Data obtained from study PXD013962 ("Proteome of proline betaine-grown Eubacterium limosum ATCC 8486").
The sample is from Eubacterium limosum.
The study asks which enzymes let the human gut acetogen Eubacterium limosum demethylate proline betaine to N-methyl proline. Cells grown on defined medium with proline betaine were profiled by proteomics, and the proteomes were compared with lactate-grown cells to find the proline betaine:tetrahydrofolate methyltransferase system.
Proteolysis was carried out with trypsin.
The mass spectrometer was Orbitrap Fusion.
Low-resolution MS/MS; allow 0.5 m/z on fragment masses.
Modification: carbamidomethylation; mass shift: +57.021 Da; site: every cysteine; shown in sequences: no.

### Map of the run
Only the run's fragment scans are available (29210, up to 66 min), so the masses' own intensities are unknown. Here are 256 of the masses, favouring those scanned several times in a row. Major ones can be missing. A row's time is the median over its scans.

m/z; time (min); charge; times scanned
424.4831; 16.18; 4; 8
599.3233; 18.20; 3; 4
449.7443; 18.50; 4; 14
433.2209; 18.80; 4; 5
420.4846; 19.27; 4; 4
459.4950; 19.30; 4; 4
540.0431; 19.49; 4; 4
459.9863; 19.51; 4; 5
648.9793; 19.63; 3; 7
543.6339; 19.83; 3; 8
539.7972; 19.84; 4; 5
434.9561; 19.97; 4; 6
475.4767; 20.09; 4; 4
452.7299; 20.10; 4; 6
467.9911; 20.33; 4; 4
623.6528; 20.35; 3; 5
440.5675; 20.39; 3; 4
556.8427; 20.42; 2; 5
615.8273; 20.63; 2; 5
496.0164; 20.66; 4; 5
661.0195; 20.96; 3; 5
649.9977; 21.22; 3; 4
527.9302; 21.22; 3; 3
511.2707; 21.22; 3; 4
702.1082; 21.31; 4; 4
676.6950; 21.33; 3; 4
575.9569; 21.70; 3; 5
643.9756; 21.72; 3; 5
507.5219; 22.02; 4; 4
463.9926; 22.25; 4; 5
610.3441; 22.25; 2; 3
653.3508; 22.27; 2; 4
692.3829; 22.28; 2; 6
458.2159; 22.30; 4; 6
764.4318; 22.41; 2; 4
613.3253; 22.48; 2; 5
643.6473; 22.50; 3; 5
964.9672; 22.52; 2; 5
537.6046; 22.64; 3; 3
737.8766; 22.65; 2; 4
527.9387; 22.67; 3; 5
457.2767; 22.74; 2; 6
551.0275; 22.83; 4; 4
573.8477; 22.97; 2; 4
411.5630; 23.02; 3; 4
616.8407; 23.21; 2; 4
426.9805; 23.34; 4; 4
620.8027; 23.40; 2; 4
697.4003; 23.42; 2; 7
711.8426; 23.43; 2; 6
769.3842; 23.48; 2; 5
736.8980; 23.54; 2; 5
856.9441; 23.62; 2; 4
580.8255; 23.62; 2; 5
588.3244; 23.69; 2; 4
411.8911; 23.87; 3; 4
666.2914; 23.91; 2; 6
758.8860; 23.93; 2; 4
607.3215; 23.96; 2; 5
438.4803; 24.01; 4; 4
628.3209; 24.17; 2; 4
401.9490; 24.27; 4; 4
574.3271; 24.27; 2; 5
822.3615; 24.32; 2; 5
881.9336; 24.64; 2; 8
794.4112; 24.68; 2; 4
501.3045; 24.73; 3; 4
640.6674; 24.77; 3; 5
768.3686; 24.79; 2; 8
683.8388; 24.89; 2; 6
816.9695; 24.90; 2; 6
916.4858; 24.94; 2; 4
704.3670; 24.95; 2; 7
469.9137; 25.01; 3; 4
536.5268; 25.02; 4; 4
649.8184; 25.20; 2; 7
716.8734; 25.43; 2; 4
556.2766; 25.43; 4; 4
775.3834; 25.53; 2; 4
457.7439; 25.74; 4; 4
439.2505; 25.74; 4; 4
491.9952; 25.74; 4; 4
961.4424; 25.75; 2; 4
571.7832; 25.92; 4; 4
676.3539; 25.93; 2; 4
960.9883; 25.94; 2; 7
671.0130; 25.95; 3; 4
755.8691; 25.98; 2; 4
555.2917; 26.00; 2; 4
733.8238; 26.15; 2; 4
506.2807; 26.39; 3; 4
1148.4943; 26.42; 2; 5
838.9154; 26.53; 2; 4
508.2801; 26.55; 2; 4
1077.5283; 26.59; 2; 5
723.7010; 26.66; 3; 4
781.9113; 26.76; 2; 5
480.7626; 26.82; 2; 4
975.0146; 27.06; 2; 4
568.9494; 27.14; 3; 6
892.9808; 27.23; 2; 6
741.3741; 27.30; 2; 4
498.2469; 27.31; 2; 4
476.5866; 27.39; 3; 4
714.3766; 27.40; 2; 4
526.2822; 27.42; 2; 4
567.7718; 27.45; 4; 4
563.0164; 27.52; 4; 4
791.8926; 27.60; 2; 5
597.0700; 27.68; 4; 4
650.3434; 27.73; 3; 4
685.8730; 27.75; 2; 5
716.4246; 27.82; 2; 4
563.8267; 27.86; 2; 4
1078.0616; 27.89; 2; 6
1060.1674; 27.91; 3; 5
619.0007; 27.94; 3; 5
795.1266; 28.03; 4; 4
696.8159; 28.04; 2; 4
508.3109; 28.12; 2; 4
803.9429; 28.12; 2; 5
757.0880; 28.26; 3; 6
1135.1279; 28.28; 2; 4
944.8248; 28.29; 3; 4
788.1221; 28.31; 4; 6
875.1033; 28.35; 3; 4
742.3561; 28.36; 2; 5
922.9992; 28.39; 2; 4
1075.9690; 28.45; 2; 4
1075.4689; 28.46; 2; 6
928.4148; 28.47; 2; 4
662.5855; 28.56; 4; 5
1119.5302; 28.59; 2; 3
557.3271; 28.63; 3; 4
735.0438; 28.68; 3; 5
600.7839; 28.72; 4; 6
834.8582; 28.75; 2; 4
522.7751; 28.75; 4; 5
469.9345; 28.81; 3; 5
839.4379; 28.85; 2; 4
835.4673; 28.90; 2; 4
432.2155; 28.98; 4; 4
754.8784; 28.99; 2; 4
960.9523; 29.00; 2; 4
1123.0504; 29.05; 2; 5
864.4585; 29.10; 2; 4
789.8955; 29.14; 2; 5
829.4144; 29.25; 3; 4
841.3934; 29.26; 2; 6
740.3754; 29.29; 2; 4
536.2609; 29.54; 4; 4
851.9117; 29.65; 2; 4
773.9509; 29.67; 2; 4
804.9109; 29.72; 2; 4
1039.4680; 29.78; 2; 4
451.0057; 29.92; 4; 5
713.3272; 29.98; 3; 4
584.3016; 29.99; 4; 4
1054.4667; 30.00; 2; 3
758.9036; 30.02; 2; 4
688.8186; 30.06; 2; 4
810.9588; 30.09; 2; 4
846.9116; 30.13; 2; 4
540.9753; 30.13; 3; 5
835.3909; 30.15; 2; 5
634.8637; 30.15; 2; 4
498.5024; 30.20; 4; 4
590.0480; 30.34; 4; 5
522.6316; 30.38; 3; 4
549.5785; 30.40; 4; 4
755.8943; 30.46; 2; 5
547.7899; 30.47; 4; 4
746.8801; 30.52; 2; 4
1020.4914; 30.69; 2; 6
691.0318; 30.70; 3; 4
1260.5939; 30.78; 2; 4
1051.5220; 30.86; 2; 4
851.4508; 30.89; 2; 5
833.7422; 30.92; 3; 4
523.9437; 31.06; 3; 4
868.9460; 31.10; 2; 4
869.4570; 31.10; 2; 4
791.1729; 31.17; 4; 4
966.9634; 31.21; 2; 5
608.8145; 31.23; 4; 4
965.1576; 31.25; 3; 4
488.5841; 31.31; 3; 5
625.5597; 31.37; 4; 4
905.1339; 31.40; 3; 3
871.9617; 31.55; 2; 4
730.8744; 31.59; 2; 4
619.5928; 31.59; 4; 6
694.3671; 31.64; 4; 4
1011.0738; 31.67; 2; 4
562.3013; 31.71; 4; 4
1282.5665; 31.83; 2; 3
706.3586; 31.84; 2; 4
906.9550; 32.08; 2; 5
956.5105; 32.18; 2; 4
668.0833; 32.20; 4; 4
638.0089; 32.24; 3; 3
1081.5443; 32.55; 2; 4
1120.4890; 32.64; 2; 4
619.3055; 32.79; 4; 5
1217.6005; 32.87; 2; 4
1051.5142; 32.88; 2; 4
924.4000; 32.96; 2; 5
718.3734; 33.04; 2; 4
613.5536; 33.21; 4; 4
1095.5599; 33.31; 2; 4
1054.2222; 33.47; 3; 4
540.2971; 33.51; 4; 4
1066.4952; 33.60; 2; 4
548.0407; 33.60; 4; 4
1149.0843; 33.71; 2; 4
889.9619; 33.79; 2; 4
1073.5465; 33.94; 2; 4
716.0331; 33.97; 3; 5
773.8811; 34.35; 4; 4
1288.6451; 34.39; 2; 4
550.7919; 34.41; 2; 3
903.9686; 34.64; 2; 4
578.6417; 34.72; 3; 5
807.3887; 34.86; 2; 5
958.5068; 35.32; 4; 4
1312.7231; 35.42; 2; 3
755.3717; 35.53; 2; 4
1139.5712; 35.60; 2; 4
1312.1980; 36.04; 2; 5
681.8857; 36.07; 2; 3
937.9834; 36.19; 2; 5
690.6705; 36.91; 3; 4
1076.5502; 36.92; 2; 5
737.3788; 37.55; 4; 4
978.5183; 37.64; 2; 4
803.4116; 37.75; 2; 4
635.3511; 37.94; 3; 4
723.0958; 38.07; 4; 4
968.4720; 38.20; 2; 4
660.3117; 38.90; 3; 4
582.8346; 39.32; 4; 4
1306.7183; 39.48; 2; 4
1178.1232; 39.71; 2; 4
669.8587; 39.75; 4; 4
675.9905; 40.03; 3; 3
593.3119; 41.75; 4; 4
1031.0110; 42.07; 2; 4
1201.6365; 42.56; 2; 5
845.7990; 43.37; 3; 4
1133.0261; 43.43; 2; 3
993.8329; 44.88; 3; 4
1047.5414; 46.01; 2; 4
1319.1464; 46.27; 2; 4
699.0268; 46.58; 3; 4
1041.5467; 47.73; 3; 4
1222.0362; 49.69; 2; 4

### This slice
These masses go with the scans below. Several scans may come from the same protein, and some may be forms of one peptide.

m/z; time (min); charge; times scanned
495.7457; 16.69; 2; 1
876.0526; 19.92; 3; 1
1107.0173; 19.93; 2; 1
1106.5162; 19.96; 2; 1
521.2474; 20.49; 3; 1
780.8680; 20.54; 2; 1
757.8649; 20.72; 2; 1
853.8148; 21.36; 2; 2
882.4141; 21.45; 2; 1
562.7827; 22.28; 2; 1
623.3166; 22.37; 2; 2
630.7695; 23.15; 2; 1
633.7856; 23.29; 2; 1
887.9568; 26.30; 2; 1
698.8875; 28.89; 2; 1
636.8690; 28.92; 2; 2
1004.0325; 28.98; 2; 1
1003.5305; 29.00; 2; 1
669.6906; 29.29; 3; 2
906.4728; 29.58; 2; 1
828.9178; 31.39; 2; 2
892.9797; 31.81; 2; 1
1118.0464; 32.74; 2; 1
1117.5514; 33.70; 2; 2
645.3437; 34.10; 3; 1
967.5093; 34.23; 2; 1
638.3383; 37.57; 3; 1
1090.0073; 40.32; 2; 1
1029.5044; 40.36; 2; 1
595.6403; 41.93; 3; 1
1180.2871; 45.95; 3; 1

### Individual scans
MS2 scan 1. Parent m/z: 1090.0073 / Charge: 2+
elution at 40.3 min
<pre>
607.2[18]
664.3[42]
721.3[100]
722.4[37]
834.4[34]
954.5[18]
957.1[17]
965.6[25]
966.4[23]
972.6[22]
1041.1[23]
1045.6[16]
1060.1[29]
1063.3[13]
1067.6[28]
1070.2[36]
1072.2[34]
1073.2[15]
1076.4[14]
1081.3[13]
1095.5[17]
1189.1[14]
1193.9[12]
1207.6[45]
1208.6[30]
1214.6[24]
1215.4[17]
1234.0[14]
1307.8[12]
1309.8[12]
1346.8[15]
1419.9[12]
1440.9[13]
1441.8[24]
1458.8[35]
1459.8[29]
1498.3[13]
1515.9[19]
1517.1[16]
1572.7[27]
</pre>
Candidate sequences:
* ETEGDVELVIEMLGGSTDER (high, 90%)
Fragment ions: y5 = 607.2, y6 = 664.3, y7 = 721.3, y7 iso1 = 722.4, y8 = 834.4, b9-18 = 954.5, y9 = 965.6, b9 = 972.6, precursor-18^2 = 1081.3, y11 = 1207.6, y11 iso1 = 1208.6, b11 = 1214.6, b13 = 1458.8, b13 iso1 = 1459.8, b14 = 1515.9, b15 = 1572.7

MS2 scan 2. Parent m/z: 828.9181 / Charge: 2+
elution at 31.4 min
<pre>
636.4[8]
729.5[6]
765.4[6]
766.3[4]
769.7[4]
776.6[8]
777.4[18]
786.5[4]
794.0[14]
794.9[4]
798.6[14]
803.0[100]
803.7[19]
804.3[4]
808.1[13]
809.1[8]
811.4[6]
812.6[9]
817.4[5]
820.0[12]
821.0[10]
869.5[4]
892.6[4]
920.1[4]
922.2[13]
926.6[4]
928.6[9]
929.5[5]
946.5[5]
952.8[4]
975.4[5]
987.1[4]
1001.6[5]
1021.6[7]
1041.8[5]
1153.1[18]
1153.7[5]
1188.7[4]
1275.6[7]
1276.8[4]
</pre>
Candidate sequences:
* NPAVSFIYEPGSTFK (high, 90%)
Fragment ions: y6 = 636.4, b7 = 729.5, y7 = 765.4, precursor-18^2 = 820.0, b8 = 892.6, y8 = 928.6, y8 iso1 = 929.5, b9 = 1021.6, y9 = 1041.8, y10 = 1188.7

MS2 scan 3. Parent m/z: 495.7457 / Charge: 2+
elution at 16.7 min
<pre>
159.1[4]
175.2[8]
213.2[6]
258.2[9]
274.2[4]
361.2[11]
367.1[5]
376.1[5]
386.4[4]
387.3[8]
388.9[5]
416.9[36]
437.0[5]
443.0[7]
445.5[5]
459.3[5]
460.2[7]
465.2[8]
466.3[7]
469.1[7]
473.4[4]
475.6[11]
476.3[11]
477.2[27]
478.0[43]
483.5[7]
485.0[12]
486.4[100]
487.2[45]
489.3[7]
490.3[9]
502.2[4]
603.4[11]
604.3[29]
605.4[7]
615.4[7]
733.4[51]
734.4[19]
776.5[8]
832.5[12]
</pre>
Candidate sequences:
* TGVEDQSVR (very high, 99%)
Fragment ions: b2 = 159.1, y1 = 175.2, b3 = 258.2, y2 = 274.2, y3 = 361.2, b4 = 387.3, y7^2 = 416.9, y8^2 = 445.5, precursor-18^2 = 486.4, y4 = 489.3, b5 = 502.2, y5 = 604.3, y5 iso1 = 605.4, y6 = 733.4, y6 iso1 = 734.4, y7 = 832.5

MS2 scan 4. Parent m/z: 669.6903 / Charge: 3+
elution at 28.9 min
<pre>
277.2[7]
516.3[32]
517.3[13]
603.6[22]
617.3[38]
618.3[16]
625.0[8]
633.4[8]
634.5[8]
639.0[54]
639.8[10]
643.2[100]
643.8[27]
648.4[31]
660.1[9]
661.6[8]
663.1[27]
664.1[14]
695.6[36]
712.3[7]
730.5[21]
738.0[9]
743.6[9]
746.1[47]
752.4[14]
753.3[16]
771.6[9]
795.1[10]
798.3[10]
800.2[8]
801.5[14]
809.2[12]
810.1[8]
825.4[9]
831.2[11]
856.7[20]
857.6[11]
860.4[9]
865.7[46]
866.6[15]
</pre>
Candidate sequences:
* IYLLYGHCGQALTGIQAK as its M+1 isotope (very high, 99%)
Fragment ions: b2 = 277.2, y5 = 516.3, y5 iso1 = 517.3, b10^2 = 603.6, y6 = 617.3, y6 iso1 = 618.3, b11^2 = 639.0, b5-18 = 648.4, b12^2 = 695.6, y7-18 = 712.3, y7 = 730.5, b13^2 = 746.1, y14^2 = 752.4, y8 = 801.5, y15^2 = 809.2, b15^2 = 831.2, b7 = 860.4, y16^2 = 865.7

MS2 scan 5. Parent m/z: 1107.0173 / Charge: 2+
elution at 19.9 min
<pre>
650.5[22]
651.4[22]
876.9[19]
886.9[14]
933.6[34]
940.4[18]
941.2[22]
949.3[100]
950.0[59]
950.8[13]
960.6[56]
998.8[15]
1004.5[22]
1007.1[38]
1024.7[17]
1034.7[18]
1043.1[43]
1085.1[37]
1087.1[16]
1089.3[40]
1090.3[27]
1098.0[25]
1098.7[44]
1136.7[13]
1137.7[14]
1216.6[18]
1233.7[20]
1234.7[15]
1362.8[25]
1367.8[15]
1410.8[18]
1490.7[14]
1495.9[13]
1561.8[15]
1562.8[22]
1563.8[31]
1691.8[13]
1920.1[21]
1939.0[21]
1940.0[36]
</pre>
Candidate sequences:
* TVDSGEEQTEN(deam)EKDKVEFK (low, 40%)
Fragment ions: y5 = 650.5, y16^2 = 949.3, b17^2 = 960.6, y17^2 = 1007.1, precursor-18^2 = 1098.0, y9 = 1137.7, y11 = 1367.8, y12 = 1495.9, b14 = 1563.8, b15 = 1691.8, b17 = 1920.1

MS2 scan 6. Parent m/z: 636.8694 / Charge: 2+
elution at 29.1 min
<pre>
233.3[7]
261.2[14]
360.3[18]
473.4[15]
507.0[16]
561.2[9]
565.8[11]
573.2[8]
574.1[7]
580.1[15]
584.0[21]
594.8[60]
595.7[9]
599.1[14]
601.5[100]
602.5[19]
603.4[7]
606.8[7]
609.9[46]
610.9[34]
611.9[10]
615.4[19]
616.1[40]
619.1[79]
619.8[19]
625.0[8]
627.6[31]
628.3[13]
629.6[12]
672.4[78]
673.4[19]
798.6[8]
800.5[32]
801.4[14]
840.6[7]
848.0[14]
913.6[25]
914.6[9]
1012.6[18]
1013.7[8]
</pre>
Candidate sequences:
* FIVIQPGETIR (high, 90%)
Fragment ions: a2 = 233.3, b2 = 261.2, b3 = 360.3, b4 = 473.4, y9^2 = 507.0, b5 = 601.5, b5 iso1 = 602.5, precursor-18^2 = 627.6, y6 = 672.4, y6 iso1 = 673.4, y7 = 800.5, y7 iso1 = 801.4, y8 = 913.6, y8 iso1 = 914.6, y9 = 1012.6, y9 iso1 = 1013.7

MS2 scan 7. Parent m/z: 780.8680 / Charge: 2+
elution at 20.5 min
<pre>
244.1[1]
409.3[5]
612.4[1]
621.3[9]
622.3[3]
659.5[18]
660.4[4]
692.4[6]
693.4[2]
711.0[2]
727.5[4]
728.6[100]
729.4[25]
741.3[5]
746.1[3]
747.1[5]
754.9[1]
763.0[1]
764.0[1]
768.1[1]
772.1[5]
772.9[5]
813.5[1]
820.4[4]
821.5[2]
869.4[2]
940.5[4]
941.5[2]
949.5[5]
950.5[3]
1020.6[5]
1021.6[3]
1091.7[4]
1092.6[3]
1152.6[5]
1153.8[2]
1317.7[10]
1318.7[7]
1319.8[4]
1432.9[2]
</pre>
Candidate sequences:
* KDPEAAEQAPDFSR (very high, 99%)
Fragment ions: y3 = 409.3, b6 = 612.4, y5 = 621.3, y5 iso1 = 622.3, y12^2 = 659.5, y6 = 692.4, y6 iso1 = 693.4, b7 = 741.3, precursor-18^2 = 772.1, y7 = 820.4, y7 iso1 = 821.5, b8 = 869.4, b9 = 940.5, b9 iso1 = 941.5, y8 = 949.5, y8 iso1 = 950.5, y10 = 1091.7, y10 iso1 = 1092.6, b11 = 1152.6, y12 = 1317.7, y12 iso1 = 1318.7

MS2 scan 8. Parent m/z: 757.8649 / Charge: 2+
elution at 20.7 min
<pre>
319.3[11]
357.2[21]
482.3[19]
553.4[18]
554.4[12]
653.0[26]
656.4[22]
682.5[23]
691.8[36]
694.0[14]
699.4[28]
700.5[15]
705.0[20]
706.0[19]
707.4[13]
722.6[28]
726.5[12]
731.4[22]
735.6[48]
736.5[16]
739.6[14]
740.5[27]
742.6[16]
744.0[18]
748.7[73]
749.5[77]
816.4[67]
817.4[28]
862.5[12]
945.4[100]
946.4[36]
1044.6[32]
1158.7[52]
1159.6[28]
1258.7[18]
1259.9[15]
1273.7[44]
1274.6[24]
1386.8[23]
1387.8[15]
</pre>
Candidate sequences:
* KLDNVEGNYYSGR (very high, 99%)
Fragment ions: y3 = 319.3, b3 = 357.2, y4 = 482.3, b5-17 = 553.4, y12^2 = 694.0, b6 = 699.4, b6 iso1 = 700.5, precursor-18^2 = 748.7, y7 = 816.4, y7 iso1 = 817.4, y8 = 945.4, y8 iso1 = 946.4, y9 = 1044.6, y10 = 1158.7, y10 iso1 = 1159.6, y11 = 1273.7, y11 iso1 = 1274.6, y12 = 1386.8, y12 iso1 = 1387.8

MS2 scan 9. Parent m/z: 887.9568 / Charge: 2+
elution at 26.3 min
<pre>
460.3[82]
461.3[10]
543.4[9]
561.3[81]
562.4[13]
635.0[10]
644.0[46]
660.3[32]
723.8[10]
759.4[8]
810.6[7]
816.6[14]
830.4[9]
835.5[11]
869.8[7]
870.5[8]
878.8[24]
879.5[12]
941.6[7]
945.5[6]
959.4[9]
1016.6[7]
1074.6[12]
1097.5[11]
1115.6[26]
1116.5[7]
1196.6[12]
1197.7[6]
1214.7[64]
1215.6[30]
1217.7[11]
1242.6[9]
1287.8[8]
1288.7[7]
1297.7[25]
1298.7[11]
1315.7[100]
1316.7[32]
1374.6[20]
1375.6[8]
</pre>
Candidate sequences:
* AVTASSALEEGVVTPDTK (high, 90%)
Fragment ions: y4 = 460.3, y4 iso1 = 461.3, y5-18 = 543.4, y5 = 561.3, y5 iso1 = 562.4, y6 = 660.3, y7 = 759.4, y8 = 816.6, b9 = 830.4, precursor-18^2 = 878.8, b10-18 = 941.6, y9 = 945.5, b10 = 959.4, b11 = 1016.6, y10 = 1074.6, b12-18 = 1097.5, b12 = 1115.6, b12 iso1 = 1116.5, b13-18 = 1196.6, b13-18 iso1 = 1197.7, b13 = 1214.7, b13 iso1 = 1215.6, a14 = 1287.8, b14-18 = 1297.7, b14-18 iso1 = 1298.7, b14 = 1315.7, b14 iso1 = 1316.7

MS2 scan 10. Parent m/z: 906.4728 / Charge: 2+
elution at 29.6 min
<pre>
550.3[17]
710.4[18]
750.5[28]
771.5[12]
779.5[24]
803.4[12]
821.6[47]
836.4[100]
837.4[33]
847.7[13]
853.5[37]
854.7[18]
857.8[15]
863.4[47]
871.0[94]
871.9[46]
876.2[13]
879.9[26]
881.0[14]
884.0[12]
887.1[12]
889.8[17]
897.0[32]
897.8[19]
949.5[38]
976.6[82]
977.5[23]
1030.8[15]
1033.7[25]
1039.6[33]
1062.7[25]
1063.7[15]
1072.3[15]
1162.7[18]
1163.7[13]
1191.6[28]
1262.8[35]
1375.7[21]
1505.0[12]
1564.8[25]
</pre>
Candidate sequences:
* VAHEIAELLGETTAETK (very high, 99%)
Fragment ions: b5 = 550.3, b7 = 750.5, y7 = 779.5, y15^2 = 821.6, y8 = 836.4, y8 iso1 = 837.4, b8 = 863.4, precursor-18^2 = 897.0, y9 = 949.5, b9 = 976.6, b9 iso1 = 977.5, b10 = 1033.7, y10 = 1062.7, y10 iso1 = 1063.7, b11 = 1162.7, b11 iso1 = 1163.7, y11 = 1191.6, y12 = 1262.8, y13 = 1375.7, y14 = 1505.0, b15 = 1564.8

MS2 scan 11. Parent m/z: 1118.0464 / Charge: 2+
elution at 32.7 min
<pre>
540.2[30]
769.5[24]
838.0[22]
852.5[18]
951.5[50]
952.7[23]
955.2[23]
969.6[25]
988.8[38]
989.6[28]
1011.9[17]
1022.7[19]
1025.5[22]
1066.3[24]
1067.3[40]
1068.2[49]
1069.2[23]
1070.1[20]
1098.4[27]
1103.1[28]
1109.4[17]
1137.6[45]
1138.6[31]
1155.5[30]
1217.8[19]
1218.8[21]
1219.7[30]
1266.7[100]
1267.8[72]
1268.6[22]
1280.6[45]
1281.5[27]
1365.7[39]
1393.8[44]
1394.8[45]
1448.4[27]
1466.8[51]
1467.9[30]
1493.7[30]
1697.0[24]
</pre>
Candidate sequences:
* VCPVEAITVEN(deam)NLAAIDYDK (moderate, 65%)
* VCPVEAITVENN(deam)LAAIDYDK (very low, 20%)
Fragment ions, taking the likeliest candidate: y4 = 540.2, b7 = 769.5, b8-18 = 852.5, b9-18 = 951.5, b9-18 iso1 = 952.7, b9 = 969.6, y18^2 = 988.8, y9 = 1022.7, b10 = 1098.4, precursor-18^2 = 1109.4, y10 = 1137.6, y10 iso1 = 1138.6, y11 = 1266.7, y11 iso1 = 1267.8, y12 = 1365.7, y13 = 1466.8, y13 iso1 = 1467.9, b14-18 = 1493.7

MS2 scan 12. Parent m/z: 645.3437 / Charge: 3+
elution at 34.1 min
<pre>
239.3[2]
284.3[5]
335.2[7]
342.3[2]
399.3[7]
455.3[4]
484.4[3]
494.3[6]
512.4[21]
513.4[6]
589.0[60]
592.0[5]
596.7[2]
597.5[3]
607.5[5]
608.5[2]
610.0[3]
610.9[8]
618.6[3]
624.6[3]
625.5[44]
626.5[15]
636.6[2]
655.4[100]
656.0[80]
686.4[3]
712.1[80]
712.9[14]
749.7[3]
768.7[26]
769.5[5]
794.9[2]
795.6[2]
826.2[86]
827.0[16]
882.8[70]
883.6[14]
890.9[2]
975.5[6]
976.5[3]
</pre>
Candidate sequences:
* GIIDLIPADQLVHVDCR (very high, 99%)
Fragment ions: b3 = 284.3, y2 = 335.2, b4 = 399.3, a5 = 484.4, b5-18 = 494.3, b5 = 512.4, b5 iso1 = 513.4, y15^3 = 589.0, a6 = 597.5, b6 = 625.5, b6 iso1 = 626.5, y11^2 = 655.4, y5 = 686.4, y12^2 = 712.1, y13^2 = 768.7, y14^2 = 826.2, y15^2 = 882.8

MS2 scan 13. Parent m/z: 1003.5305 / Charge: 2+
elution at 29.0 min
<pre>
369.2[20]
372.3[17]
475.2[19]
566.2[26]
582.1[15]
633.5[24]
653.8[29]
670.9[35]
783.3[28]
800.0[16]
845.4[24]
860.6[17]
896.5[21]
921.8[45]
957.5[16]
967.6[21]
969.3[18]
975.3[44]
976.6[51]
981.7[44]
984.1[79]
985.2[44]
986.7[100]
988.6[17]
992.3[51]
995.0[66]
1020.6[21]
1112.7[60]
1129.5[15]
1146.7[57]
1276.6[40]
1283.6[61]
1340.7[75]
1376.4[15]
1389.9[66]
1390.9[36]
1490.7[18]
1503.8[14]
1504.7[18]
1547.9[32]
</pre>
Candidate sequences:
* IYLLYGHCGQALTGIQAK (very high, 99%)
Fragment ions: b3-18 = 372.3, y12-18^2 = 633.5, y13^2 = 670.9, y15-18^2 = 800.0, b7 = 860.6, y10 = 986.7, precursor-18^2 = 995.0, b8 = 1020.6, y11-17 = 1129.5, y11 = 1146.7, b11 = 1276.6, y12 = 1283.6, y13 = 1340.7, b12 = 1389.9, b12 iso1 = 1390.9, b13 = 1490.7, y14 = 1503.8, b14 = 1547.9

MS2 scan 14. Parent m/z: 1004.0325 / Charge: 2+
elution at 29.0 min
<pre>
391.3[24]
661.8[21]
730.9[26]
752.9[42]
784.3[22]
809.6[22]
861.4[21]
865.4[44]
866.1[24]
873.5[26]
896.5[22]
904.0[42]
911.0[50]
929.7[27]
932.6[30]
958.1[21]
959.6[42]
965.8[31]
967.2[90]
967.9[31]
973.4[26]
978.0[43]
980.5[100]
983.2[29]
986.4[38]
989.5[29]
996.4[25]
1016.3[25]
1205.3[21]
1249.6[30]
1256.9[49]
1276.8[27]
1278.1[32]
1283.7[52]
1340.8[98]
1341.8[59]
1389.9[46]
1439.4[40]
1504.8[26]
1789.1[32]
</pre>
Candidate sequences:
* IYLLYGHCGQALTGIQAK as its M+1 isotope (very high, 99%)
Fragment ions: y14^2 = 752.9, y16^2 = 865.4, y9 = 929.7, b11 = 1276.8, y12 = 1283.7, y13 = 1340.8, y13 iso1 = 1341.8, b12 = 1389.9, b16 = 1789.1

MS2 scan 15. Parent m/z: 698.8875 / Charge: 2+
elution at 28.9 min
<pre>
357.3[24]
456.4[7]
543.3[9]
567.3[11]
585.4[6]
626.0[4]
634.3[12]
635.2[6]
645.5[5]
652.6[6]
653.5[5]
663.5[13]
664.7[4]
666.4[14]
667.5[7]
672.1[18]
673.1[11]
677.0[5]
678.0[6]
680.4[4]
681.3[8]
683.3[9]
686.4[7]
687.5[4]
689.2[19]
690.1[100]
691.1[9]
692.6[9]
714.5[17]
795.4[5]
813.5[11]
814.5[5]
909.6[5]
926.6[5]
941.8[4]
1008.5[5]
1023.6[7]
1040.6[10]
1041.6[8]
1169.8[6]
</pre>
Candidate sequences:
* QVDQLVEEVPLK (very high, 99%)
Fragment ions: y3 = 357.3, y4 = 456.4, b5-17 = 567.3, y5 = 585.4, b6-17 = 666.4, b6-17 iso1 = 667.5, b6 = 683.3, precursor-18^2 = 690.1, y6 = 714.5, y7 = 813.5, y7 iso1 = 814.5, y8-17 = 909.6, y8 = 926.6, b9-17 = 1023.6, b9 = 1040.6, b9 iso1 = 1041.6, y10 = 1169.8

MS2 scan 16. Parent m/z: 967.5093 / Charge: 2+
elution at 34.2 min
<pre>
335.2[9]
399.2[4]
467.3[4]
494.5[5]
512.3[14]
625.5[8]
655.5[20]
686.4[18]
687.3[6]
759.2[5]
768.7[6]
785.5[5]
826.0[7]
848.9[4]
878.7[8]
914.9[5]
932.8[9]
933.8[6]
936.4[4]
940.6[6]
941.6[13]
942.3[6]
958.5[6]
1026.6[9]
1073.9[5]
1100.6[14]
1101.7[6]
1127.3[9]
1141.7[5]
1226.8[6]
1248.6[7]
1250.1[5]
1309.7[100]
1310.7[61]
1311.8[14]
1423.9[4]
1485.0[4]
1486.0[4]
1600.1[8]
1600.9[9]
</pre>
The same neutral mass as scan 12, at another charge and at about the same time. Recurring here: scan 12's b4, b5, b6, y2, y5, y11^2, y13^2 and y14^2.
Candidate sequences:
* GIIDLIPADQLVHVDCR (very high, 99%)
Fragment ions: y2 = 335.2, b4 = 399.2, b5 = 512.3, b6 = 625.5, y11^2 = 655.5, y5 = 686.4, y5 iso1 = 687.3, y13^2 = 768.7, y6 = 785.5, y14^2 = 826.0, precursor-18^2 = 958.5, y8 = 1026.6, y9 = 1141.7, y11 = 1309.7, y11 iso1 = 1310.7, b14 = 1485.0, b14 iso1 = 1486.0, b15 = 1600.1

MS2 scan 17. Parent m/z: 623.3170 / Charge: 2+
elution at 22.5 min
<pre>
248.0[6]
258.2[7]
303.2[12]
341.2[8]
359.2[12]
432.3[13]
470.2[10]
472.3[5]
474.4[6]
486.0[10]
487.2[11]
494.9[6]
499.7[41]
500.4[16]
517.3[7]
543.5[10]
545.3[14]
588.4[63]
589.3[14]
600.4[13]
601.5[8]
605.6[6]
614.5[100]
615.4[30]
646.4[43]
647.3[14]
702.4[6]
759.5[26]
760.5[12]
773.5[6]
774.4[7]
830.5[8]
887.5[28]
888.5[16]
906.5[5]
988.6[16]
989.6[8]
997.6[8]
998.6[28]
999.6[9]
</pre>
Candidate sequences:
* CPTGAITLEQR (very high, 99%)
Fragment ions: b2 = 258.2, y2 = 303.2, b3-18 = 341.2, b3 = 359.2, y3 = 432.3, y9-18^2 = 486.0, b5 = 487.2, y9^2 = 494.9, y10^2 = 543.5, y4 = 545.3, b6 = 600.4, precursor-18^2 = 614.5, y5 = 646.4, y5 iso1 = 647.3, y6 = 759.5, y6 iso1 = 760.5, y7 = 830.5, y8 = 887.5, y8 iso1 = 888.5, y9 = 988.6, y9 iso1 = 989.6

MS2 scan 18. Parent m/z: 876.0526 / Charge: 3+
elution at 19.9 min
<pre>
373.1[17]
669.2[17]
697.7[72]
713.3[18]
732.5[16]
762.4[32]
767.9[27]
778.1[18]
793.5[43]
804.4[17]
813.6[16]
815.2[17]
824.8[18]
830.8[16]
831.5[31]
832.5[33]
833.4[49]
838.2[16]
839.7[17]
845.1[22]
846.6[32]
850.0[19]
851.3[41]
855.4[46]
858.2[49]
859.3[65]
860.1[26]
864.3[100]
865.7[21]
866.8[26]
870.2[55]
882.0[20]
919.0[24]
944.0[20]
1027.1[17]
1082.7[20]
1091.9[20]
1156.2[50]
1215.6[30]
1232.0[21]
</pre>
Candidate sequences:
* ESVEESEKTVDSGEEQTENEKDK (high, 90%)
Fragment ions: y3-17 = 373.1, y12^2 = 697.7, y6 = 762.4, y14^2 or y21^3 = 804.4, y22^3 = 833.4, y15^2 = 855.4, precursor-18^3 = 870.2, y16^2 = 919.0, y18^2 = 1027.1, y19-18^2 = 1082.7, y19^2 = 1091.9, y20^2 = 1156.2, b11-18 = 1215.6, b22-17^2 or b22-18^2 = 1232.0

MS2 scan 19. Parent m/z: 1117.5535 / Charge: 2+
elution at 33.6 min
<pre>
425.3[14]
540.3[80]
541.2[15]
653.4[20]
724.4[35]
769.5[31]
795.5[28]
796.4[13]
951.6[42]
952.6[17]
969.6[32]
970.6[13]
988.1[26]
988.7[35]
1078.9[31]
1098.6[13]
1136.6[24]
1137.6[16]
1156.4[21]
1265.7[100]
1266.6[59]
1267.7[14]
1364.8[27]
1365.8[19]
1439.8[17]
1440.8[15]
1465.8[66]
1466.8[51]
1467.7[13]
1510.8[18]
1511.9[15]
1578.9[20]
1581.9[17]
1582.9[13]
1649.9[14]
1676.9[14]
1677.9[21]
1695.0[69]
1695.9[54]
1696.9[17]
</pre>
Candidate sequences:
* VCPVEAITVENNLAAIDYDK (very high, 99%)
Fragment ions: y3 = 425.3, y4 = 540.3, y4 iso1 = 541.2, y5 = 653.4, y6 = 724.4, b7 = 769.5, y7 = 795.5, y7 iso1 = 796.4, b9-18 = 951.6, b9-18 iso1 = 952.6, b9 = 969.6, b9 iso1 = 970.6, y18^2 = 988.1, b10 = 1098.6, y10 = 1136.6, y10 iso1 = 1137.6, y11 = 1265.7, y11 iso1 = 1266.6, y12 = 1364.8, y12 iso1 = 1365.8, b13 = 1439.8, b13 iso1 = 1440.8, y13 = 1465.8, y13 iso1 = 1466.8, b14 = 1510.8, b14 iso1 = 1511.9, y14 = 1578.9, b15 = 1581.9, b15 iso1 = 1582.9, y15 = 1649.9, b16-18 = 1676.9, b16-17 = 1677.9, b16 = 1695.0, b16 iso1 = 1695.9

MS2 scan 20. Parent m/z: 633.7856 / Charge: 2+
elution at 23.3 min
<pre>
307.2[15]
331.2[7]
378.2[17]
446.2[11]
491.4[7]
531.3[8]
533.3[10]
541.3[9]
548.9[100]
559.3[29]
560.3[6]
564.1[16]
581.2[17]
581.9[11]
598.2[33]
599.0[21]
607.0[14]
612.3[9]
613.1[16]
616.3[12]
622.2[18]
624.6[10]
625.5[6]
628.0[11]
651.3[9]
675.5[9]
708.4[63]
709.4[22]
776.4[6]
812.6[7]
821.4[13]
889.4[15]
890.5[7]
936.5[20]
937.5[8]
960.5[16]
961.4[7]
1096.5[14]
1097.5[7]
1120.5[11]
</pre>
Candidate sequences:
* AVCDIGCIACK (very high, 99%)
Fragment ions: y2 = 307.2, b3 = 331.2, y3 = 378.2, b4 = 446.2, y4 = 491.4, a5 = 531.3, b5-18 = 541.3, y9^2 = 548.9, b5 = 559.3, b5 iso1 = 560.3, y10^2 = 598.2, b6 = 616.3, y5 = 651.3, y6 = 708.4, y6 iso1 = 709.4, b7 = 776.4, y7 = 821.4, b8 = 889.4, b8 iso1 = 890.5, y8 = 936.5, y8 iso1 = 937.5, b9 = 960.5, b9 iso1 = 961.4, y9 = 1096.5, y9 iso1 = 1097.5, b10 = 1120.5

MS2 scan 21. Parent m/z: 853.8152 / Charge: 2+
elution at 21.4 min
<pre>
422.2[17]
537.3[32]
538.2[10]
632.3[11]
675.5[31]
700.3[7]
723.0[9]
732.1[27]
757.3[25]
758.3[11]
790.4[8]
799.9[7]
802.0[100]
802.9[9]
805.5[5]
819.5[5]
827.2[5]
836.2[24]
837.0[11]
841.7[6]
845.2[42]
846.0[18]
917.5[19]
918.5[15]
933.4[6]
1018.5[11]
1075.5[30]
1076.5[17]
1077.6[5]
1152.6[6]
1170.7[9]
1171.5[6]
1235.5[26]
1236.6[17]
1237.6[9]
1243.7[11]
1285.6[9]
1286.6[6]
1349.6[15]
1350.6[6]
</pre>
Candidate sequences:
* DELNCGTCGYDSCR (very high, 99%)
Fragment ions: y3 = 422.2, y4 = 537.3, y4 iso1 = 538.2, b5 = 632.3, y11^2 = 675.5, y5 = 700.3, y12-18^2 = 723.0, y12^2 = 732.1, y6 = 757.3, y6 iso1 = 758.3, b7 = 790.4, precursor-18^2 = 845.2, y7 = 917.5, b8-17 = 933.4, y8 = 1018.5, y9 = 1075.5, y9 iso1 = 1076.5, b10-18 = 1152.6, y10 = 1235.5, y10 iso1 = 1236.6, b11 = 1285.6, b11 iso1 = 1286.6, y11 = 1349.6, y11 iso1 = 1350.6

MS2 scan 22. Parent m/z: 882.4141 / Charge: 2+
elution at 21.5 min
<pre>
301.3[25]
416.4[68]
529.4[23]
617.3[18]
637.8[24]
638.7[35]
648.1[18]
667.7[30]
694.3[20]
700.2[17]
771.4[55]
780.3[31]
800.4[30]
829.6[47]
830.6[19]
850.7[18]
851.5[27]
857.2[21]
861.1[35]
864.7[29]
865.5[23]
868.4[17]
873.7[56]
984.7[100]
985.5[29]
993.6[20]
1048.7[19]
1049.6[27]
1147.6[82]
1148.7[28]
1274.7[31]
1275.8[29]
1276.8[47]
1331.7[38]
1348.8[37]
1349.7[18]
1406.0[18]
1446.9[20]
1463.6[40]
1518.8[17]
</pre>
Candidate sequences:
* GSSQQEYVNNQLN(deam)GPK (high, 90%)
Fragment ions: y3 = 301.3, y4 = 416.4, y5 = 529.4, b6 = 617.3, y11^2 = 638.7, y7 = 771.4, b7 = 780.3, a8 = 851.5, y8-17 = 868.4, precursor-18^2 = 873.7, y9 = 984.7, y9 iso1 = 985.5, b9 = 993.6, y10 = 1147.6, y10 iso1 = 1148.7, y11 = 1276.8, b12-17 = 1331.7, b12 = 1348.8, b12 iso1 = 1349.7, b13 = 1463.6

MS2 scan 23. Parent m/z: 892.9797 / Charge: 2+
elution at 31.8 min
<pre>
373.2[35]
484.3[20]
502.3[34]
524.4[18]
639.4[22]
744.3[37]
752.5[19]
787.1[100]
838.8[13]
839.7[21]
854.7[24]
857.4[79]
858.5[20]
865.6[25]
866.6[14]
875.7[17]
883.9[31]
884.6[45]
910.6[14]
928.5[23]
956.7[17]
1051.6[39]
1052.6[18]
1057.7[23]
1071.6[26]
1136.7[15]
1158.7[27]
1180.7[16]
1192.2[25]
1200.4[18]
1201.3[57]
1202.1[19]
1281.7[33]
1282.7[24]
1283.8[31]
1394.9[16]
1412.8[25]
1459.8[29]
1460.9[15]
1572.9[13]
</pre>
Candidate sequences:
* IVIGDETTVIELEPEK (very high, 99%)
Fragment ions: y3 = 373.2, y4-18 = 484.3, y4 = 502.3, y6 = 744.3, y14^2 = 787.1, y7 = 857.4, y7 iso1 = 858.5, precursor-18^2 = 883.9, b9-18 = 910.6, b9 = 928.5, y8 = 956.7, y9 = 1057.7, y10 = 1158.7, b12 = 1283.8, b13 = 1412.8, y13 = 1459.8, y13 iso1 = 1460.9, y14 = 1572.9

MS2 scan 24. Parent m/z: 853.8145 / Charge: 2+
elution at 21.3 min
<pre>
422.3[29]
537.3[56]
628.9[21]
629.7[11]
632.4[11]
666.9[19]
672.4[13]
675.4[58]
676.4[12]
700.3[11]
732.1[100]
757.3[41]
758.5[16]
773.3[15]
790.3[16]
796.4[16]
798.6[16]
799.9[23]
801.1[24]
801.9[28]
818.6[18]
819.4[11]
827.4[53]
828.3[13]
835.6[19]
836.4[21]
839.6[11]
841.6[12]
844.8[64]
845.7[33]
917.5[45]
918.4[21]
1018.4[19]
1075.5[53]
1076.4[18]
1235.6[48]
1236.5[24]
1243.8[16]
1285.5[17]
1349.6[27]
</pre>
Same precursor as scan 21 and at about the same time. The peaks in common include scan 21's y6, y7, y8, y9, y10, y11, y11^2 and y12^2.
Candidate sequences:
* DELNCGTCGYDSCR (very high, 99%)
Fragment ions: y3 = 422.3, y4 = 537.3, b5 = 632.4, b6-17 = 672.4, y11^2 = 675.4, y5 = 700.3, y12^2 = 732.1, y6 = 757.3, y6 iso1 = 758.5, b7 = 790.3, y13^2 = 796.4, precursor-18^2 = 844.8, y7 = 917.5, y7 iso1 = 918.4, y8 = 1018.4, y9 = 1075.5, y9 iso1 = 1076.4, y10 = 1235.6, y10 iso1 = 1236.5, b11 = 1285.5, y11 = 1349.6

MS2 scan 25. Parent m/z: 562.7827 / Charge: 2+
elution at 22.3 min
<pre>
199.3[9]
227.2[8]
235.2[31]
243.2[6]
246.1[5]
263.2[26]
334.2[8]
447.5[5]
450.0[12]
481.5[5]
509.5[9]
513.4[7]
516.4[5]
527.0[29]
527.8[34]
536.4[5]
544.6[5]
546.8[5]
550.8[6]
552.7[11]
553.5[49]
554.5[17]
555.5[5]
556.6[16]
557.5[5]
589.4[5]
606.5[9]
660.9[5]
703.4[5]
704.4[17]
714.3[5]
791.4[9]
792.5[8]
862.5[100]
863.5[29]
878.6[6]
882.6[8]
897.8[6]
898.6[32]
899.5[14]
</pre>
Candidate sequences:
* YVASDVDSIR (very high, 99%)
Fragment ions: a2 = 235.2, b2 = 263.2, b3 = 334.2, y9^2 = 481.5, b5 = 536.4, precursor-18^2 = 553.5, y5 = 589.4, y6 = 704.4, y7 = 791.4, y8 = 862.5, y8 iso1 = 863.5

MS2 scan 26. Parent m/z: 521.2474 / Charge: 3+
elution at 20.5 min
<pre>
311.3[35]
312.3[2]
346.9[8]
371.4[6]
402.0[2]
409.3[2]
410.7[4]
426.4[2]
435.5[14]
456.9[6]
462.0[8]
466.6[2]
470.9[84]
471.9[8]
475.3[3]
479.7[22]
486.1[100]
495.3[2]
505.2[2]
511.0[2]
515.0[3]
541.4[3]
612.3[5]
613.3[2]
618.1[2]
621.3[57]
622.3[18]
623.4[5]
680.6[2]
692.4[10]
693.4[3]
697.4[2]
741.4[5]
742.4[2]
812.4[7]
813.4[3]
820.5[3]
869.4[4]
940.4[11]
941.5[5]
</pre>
Candidate sequences:
* KDPEAAEQAPDFSR as its M+1 isotope (very high, 99%)
Fragment ions: y5^2 = 311.3, b7^2 = 371.4, y3 = 409.3, y7^2 = 410.7, b8^2 = 435.5, b9-18^2 = 462.0, b9^2 = 470.9, y8^2 = 475.3, b5 = 541.4, b6 = 612.3, b6 iso1 = 613.3, y5 = 621.3, y5 iso1 = 622.3, y6 = 692.4, y6 iso1 = 693.4, b7 = 741.4, b7 iso1 = 742.4, y7 = 820.5, b8 = 869.4, b9 = 940.4, b9 iso1 = 941.5

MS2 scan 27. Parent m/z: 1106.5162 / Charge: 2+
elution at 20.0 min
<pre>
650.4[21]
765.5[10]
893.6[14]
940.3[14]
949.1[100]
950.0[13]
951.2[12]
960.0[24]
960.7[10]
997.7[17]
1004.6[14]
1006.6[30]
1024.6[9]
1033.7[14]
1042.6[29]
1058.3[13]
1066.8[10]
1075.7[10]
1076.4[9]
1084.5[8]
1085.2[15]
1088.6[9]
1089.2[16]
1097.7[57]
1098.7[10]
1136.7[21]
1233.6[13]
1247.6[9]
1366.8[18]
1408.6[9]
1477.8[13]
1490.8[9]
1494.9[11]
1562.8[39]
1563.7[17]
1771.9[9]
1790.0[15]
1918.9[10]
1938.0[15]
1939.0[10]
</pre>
Candidate sequences:
* TVDSGEEQTENEKDKVEFK (very high, 99%)
Fragment ions: y5 = 650.4, y6 = 765.5, y7 = 893.6, y16-18^2 = 940.3, y16^2 = 949.1, y17-18^2 = 997.7, y8-18 = 1004.6, y17^2 = 1006.6, b18^2 = 1033.7, b10 = 1076.4, precursor-18^2 = 1097.7, y9 = 1136.7, y11 = 1366.8, y12-17 = 1477.8, y12 = 1494.9, b14 = 1562.8, b14 iso1 = 1563.7, b16-18 = 1771.9, b16 = 1790.0, b17 = 1918.9

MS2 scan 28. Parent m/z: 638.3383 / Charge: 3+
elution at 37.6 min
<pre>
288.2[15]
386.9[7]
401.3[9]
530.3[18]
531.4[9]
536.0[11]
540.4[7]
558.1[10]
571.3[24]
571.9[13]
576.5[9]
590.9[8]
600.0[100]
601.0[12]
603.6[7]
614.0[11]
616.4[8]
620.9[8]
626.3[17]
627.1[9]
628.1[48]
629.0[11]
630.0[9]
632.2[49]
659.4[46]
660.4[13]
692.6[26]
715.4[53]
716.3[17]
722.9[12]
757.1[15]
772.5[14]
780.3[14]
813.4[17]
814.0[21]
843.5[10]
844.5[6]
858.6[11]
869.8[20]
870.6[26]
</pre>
Candidate sequences:
* KDPFAGVPEEAIEEILR (very high, 99%)
Fragment ions: y2 = 288.2, y6^2 = 386.9, y3 = 401.3, y4 = 530.3, b10^2 = 536.0, b11^2 = 571.3, y10-18^2 = 590.9, y10^2 = 600.0, b6 = 616.4, b12^2 = 628.1, y5 = 659.4, y5 iso1 = 660.4, b13^2 = 692.6, b7 = 715.4, b7 iso1 = 716.3, b14^2 = 757.1, y6 = 772.5, b15^2 = 813.4, y7 = 843.5, y7 iso1 = 844.5, b16^2 = 869.8

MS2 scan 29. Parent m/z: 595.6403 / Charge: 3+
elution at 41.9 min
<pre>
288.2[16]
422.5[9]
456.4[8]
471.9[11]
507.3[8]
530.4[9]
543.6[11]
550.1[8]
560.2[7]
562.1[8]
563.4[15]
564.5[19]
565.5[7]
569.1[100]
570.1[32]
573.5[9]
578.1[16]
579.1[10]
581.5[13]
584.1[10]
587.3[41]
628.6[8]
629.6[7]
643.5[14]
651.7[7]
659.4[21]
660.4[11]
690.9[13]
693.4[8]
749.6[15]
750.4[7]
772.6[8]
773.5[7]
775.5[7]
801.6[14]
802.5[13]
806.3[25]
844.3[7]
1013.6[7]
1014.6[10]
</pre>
Compared with scan 28, the neutral mass is about 128.09 Da lighter. Recurring here: scan 28's y2, y4, y5 and y6. Moved by the same mass, divided by the ion's charge: that scan's b7 to 587.3 (b6 here), b10^2 to 471.9 (b9^2 here), b11^2 to 507.3 (b10^2 here), b13^2 to 628.6 (b12^2 here), b15^2 to 749.6 (b14^2 here).
Candidate sequences:
* DPFAGVPEEAIEEILR (high, 90%)
Fragment ions: y2 = 288.2, y7^2 = 422.5, b9^2 = 471.9, b10^2 = 507.3, y4 = 530.4, b6-18 = 569.1, b6-18 iso1 = 570.1, b6 = 587.3, b12^2 = 628.6, y5 = 659.4, y5 iso1 = 660.4, b14^2 = 749.6, y6 = 772.6, b15^2 = 806.3, b10 = 1013.6

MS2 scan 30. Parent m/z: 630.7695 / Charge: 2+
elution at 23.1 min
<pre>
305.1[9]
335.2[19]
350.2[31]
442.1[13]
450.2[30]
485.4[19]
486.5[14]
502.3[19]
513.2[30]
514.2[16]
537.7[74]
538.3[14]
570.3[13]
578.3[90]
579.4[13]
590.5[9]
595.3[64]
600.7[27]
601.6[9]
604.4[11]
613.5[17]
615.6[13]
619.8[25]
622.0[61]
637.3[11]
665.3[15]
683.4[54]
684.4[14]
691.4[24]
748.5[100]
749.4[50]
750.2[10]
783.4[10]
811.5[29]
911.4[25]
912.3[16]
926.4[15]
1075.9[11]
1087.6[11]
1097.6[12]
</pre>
Candidate sequences:
* ADYYGIQDCR (very high, 99%)
Fragment ions: y2 = 335.2, b3 = 350.2, y3 = 450.2, b4 = 513.2, y8^2 = 537.7, b5 = 570.3, y4 = 578.3, y4 iso1 = 579.4, y9^2 = 595.3, precursor-18^2 = 622.0, b6-18 = 665.3, b6 = 683.4, b6 iso1 = 684.4, y5 = 691.4, y6 = 748.5, y6 iso1 = 749.4, a7 = 783.4, b7 = 811.5, y7 = 911.4, y7 iso1 = 912.3, b8 = 926.4

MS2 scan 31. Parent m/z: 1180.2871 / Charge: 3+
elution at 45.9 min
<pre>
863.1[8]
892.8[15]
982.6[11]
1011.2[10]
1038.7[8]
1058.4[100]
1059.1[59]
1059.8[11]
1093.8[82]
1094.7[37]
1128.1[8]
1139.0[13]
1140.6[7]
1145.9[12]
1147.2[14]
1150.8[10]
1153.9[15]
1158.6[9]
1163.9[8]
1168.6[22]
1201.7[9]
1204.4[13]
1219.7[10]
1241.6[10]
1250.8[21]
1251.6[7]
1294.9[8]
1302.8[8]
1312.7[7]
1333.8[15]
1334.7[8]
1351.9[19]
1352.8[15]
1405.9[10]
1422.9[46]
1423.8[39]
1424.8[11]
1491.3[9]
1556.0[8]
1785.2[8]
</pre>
Candidate sequences:
* QWLEEGPVVLSLAPSFPAGFNAEDPLQVLSGLR as its M+2 isotope (low, 40%)
* QWLEEGPVVLSLAPSFPAGFN(deam)AEDPLQVLSGLR as its M+1 isotope (very low, 15%)
Fragment ions, taking the likeliest candidate: y17^2 = 892.8, y9 = 982.6, b9 = 1038.7, y20^2 = 1058.4, y21^2 = 1093.8, b22-18^2 = 1147.2, b12-18 = 1333.8, b12 = 1351.9, b12 iso1 = 1352.8, b13-17 = 1405.9, b13 = 1422.9, b13 iso1 = 1423.8

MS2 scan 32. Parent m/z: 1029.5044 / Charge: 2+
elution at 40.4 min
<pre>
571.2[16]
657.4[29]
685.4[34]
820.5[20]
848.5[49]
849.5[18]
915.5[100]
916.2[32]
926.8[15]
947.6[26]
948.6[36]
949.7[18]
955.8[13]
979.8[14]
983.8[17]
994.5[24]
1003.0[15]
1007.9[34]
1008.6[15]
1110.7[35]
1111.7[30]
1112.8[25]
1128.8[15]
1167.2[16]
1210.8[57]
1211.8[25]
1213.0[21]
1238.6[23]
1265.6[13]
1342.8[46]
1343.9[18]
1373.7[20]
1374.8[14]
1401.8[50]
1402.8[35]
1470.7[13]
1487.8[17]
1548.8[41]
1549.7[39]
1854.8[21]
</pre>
Candidate sequences:
* LDPALFYQYVYNYGFGK (very high, 99%)
Fragment ions: y5 = 571.2, b6 = 657.4, y6 = 685.4, b7 = 820.5, y7 = 848.5, y7 iso1 = 849.5, y15^2 = 915.5, y8 = 947.6, b8 = 948.6, b8 iso1 = 949.7, y9 = 1110.7, b10 = 1210.8, b10 iso1 = 1211.8, y10 = 1238.6, b11 = 1373.7, b11 iso1 = 1374.8, y11 = 1401.8, y11 iso1 = 1402.8, b12-17 = 1470.7, b12 = 1487.8, y12 = 1548.8, y12 iso1 = 1549.7, b15 = 1854.8

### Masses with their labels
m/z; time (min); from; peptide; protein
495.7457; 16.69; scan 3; TGVEDQSVR; DUF1638 domain-containing protein (A0AAC9QRY8)
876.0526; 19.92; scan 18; ESVEESEKTVDSGEEQTENEKDK; rnfB
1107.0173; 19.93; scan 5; TVDSGEEQTEN(deam)EKDKVEFK (only a guess); rnfB, if the peptide is right
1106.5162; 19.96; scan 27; TVDSGEEQTENEKDKVEFK; rnfB
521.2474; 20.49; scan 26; KDPEAAEQAPDFSR as its M+1 isotope; Hydrogenase assembly protein HupF (A0AAC9QVR8)
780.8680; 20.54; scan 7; KDPEAAEQAPDFSR; Hydrogenase assembly protein HupF (A0AAC9QVR8)
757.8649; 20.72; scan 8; KLDNVEGNYYSGR; Hydrogenase assembly protein HupF (A0AAC9QVR8)
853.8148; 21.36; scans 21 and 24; DELNCGTCGYDSCR; Hydrogenase assembly protein HupF (A0AAC9QVR8)
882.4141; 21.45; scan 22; GSSQQEYVNNQLN(deam)GPK; Stage V sporulation protein E (A0AAC9QWW0)
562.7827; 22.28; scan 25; YVASDVDSIR; Hydrogenase assembly protein HupF (A0AAC9QVR8)
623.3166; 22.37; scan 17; CPTGAITLEQR; rnfB
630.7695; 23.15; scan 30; ADYYGIQDCR; rnfB
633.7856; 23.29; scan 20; AVCDIGCIACK; rnfB
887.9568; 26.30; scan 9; AVTASSALEEGVVTPDTK; Stage V sporulation protein E (A0AAC9QWW0)
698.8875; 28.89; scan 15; QVDQLVEEVPLK; Stage V sporulation protein E (A0AAC9QWW0)
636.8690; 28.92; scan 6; FIVIQPGETIR; DUF1638 domain-containing protein (A0AAC9QRY8)
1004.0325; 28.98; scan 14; IYLLYGHCGQALTGIQAK as its M+1 isotope; DUF1638 domain-containing protein (A0AAC9QRY8)
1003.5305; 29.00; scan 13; IYLLYGHCGQALTGIQAK; DUF1638 domain-containing protein (A0AAC9QRY8)
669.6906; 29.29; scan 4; IYLLYGHCGQALTGIQAK as its M+1 isotope; DUF1638 domain-containing protein (A0AAC9QRY8)
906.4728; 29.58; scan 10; VAHEIAELLGETTAETK; Hydrogenase assembly protein HupF (A0AAC9QVR8)
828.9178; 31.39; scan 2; NPAVSFIYEPGSTFK; Stage V sporulation protein E (A0AAC9QWW0)
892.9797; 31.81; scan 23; IVIGDETTVIELEPEK; rnfB
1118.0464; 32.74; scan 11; VCPVEAITVEN(deam)NLAAIDYDK (site uncertain); rnfB
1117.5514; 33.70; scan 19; VCPVEAITVENNLAAIDYDK; rnfB
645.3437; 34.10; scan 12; GIIDLIPADQLVHVDCR; rnfB
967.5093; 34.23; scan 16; GIIDLIPADQLVHVDCR; rnfB
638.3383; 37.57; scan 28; KDPFAGVPEEAIEEILR; Hydrogenase assembly protein HupF (A0AAC9QVR8)
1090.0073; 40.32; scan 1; ETEGDVELVIEMLGGSTDER; DUF1638 domain-containing protein (A0AAC9QRY8)
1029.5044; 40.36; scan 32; LDPALFYQYVYNYGFGK; Stage V sporulation protein E (A0AAC9QWW0)
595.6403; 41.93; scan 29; DPFAGVPEEAIEEILR; Hydrogenase assembly protein HupF (A0AAC9QVR8)
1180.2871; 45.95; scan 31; QWLEEGPVVLSLAPSFPAGFNAEDPLQVLSGLR as its M+2 isotope (only a guess); Hydrogenase assembly protein HupF (A0AAC9QVR8), if the peptide is right

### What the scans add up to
- Scans 1, 3, 4, 6, 13 and 14: 4 peptides of DUF1638 domain-containing protein (B2M23_03235, A0AAC9QRY8). These scans cover residues 58-75, 154-162 and 178-208 of its 214 residues.
- Scans 2, 9, 15, 22 and 32: 5 peptides of Stage V sporulation protein E (B2M23_19285, A0AAC9QWW0). These scans cover residues 49-60, 384-416, 460-476 and 543-558 of its 798 residues.
- Scans 7, 8, 10, 21, 24, 25, 26, 28 and 29: 7 peptides of Hydrogenase assembly protein HupF (B2M23_13635, A0AAC9QVR8). These scans cover residues 56-65, 320-333, 340-356, 365-378, 460-472 and 533-549 of its 566 residues. Scan 31 may belong here too.
- Scans 11, 12, 16, 17, 18, 19, 20, 23, 27 and 30: 8 peptides of Ion-translocating oxidoreductase complex subunit B (rnfB, A0AAC9QY06). These scans cover residues 117-126, 185-201, 211-221, 226-245, 256-282 and 316-342 of its 347 residues. Scan 5 may belong here too.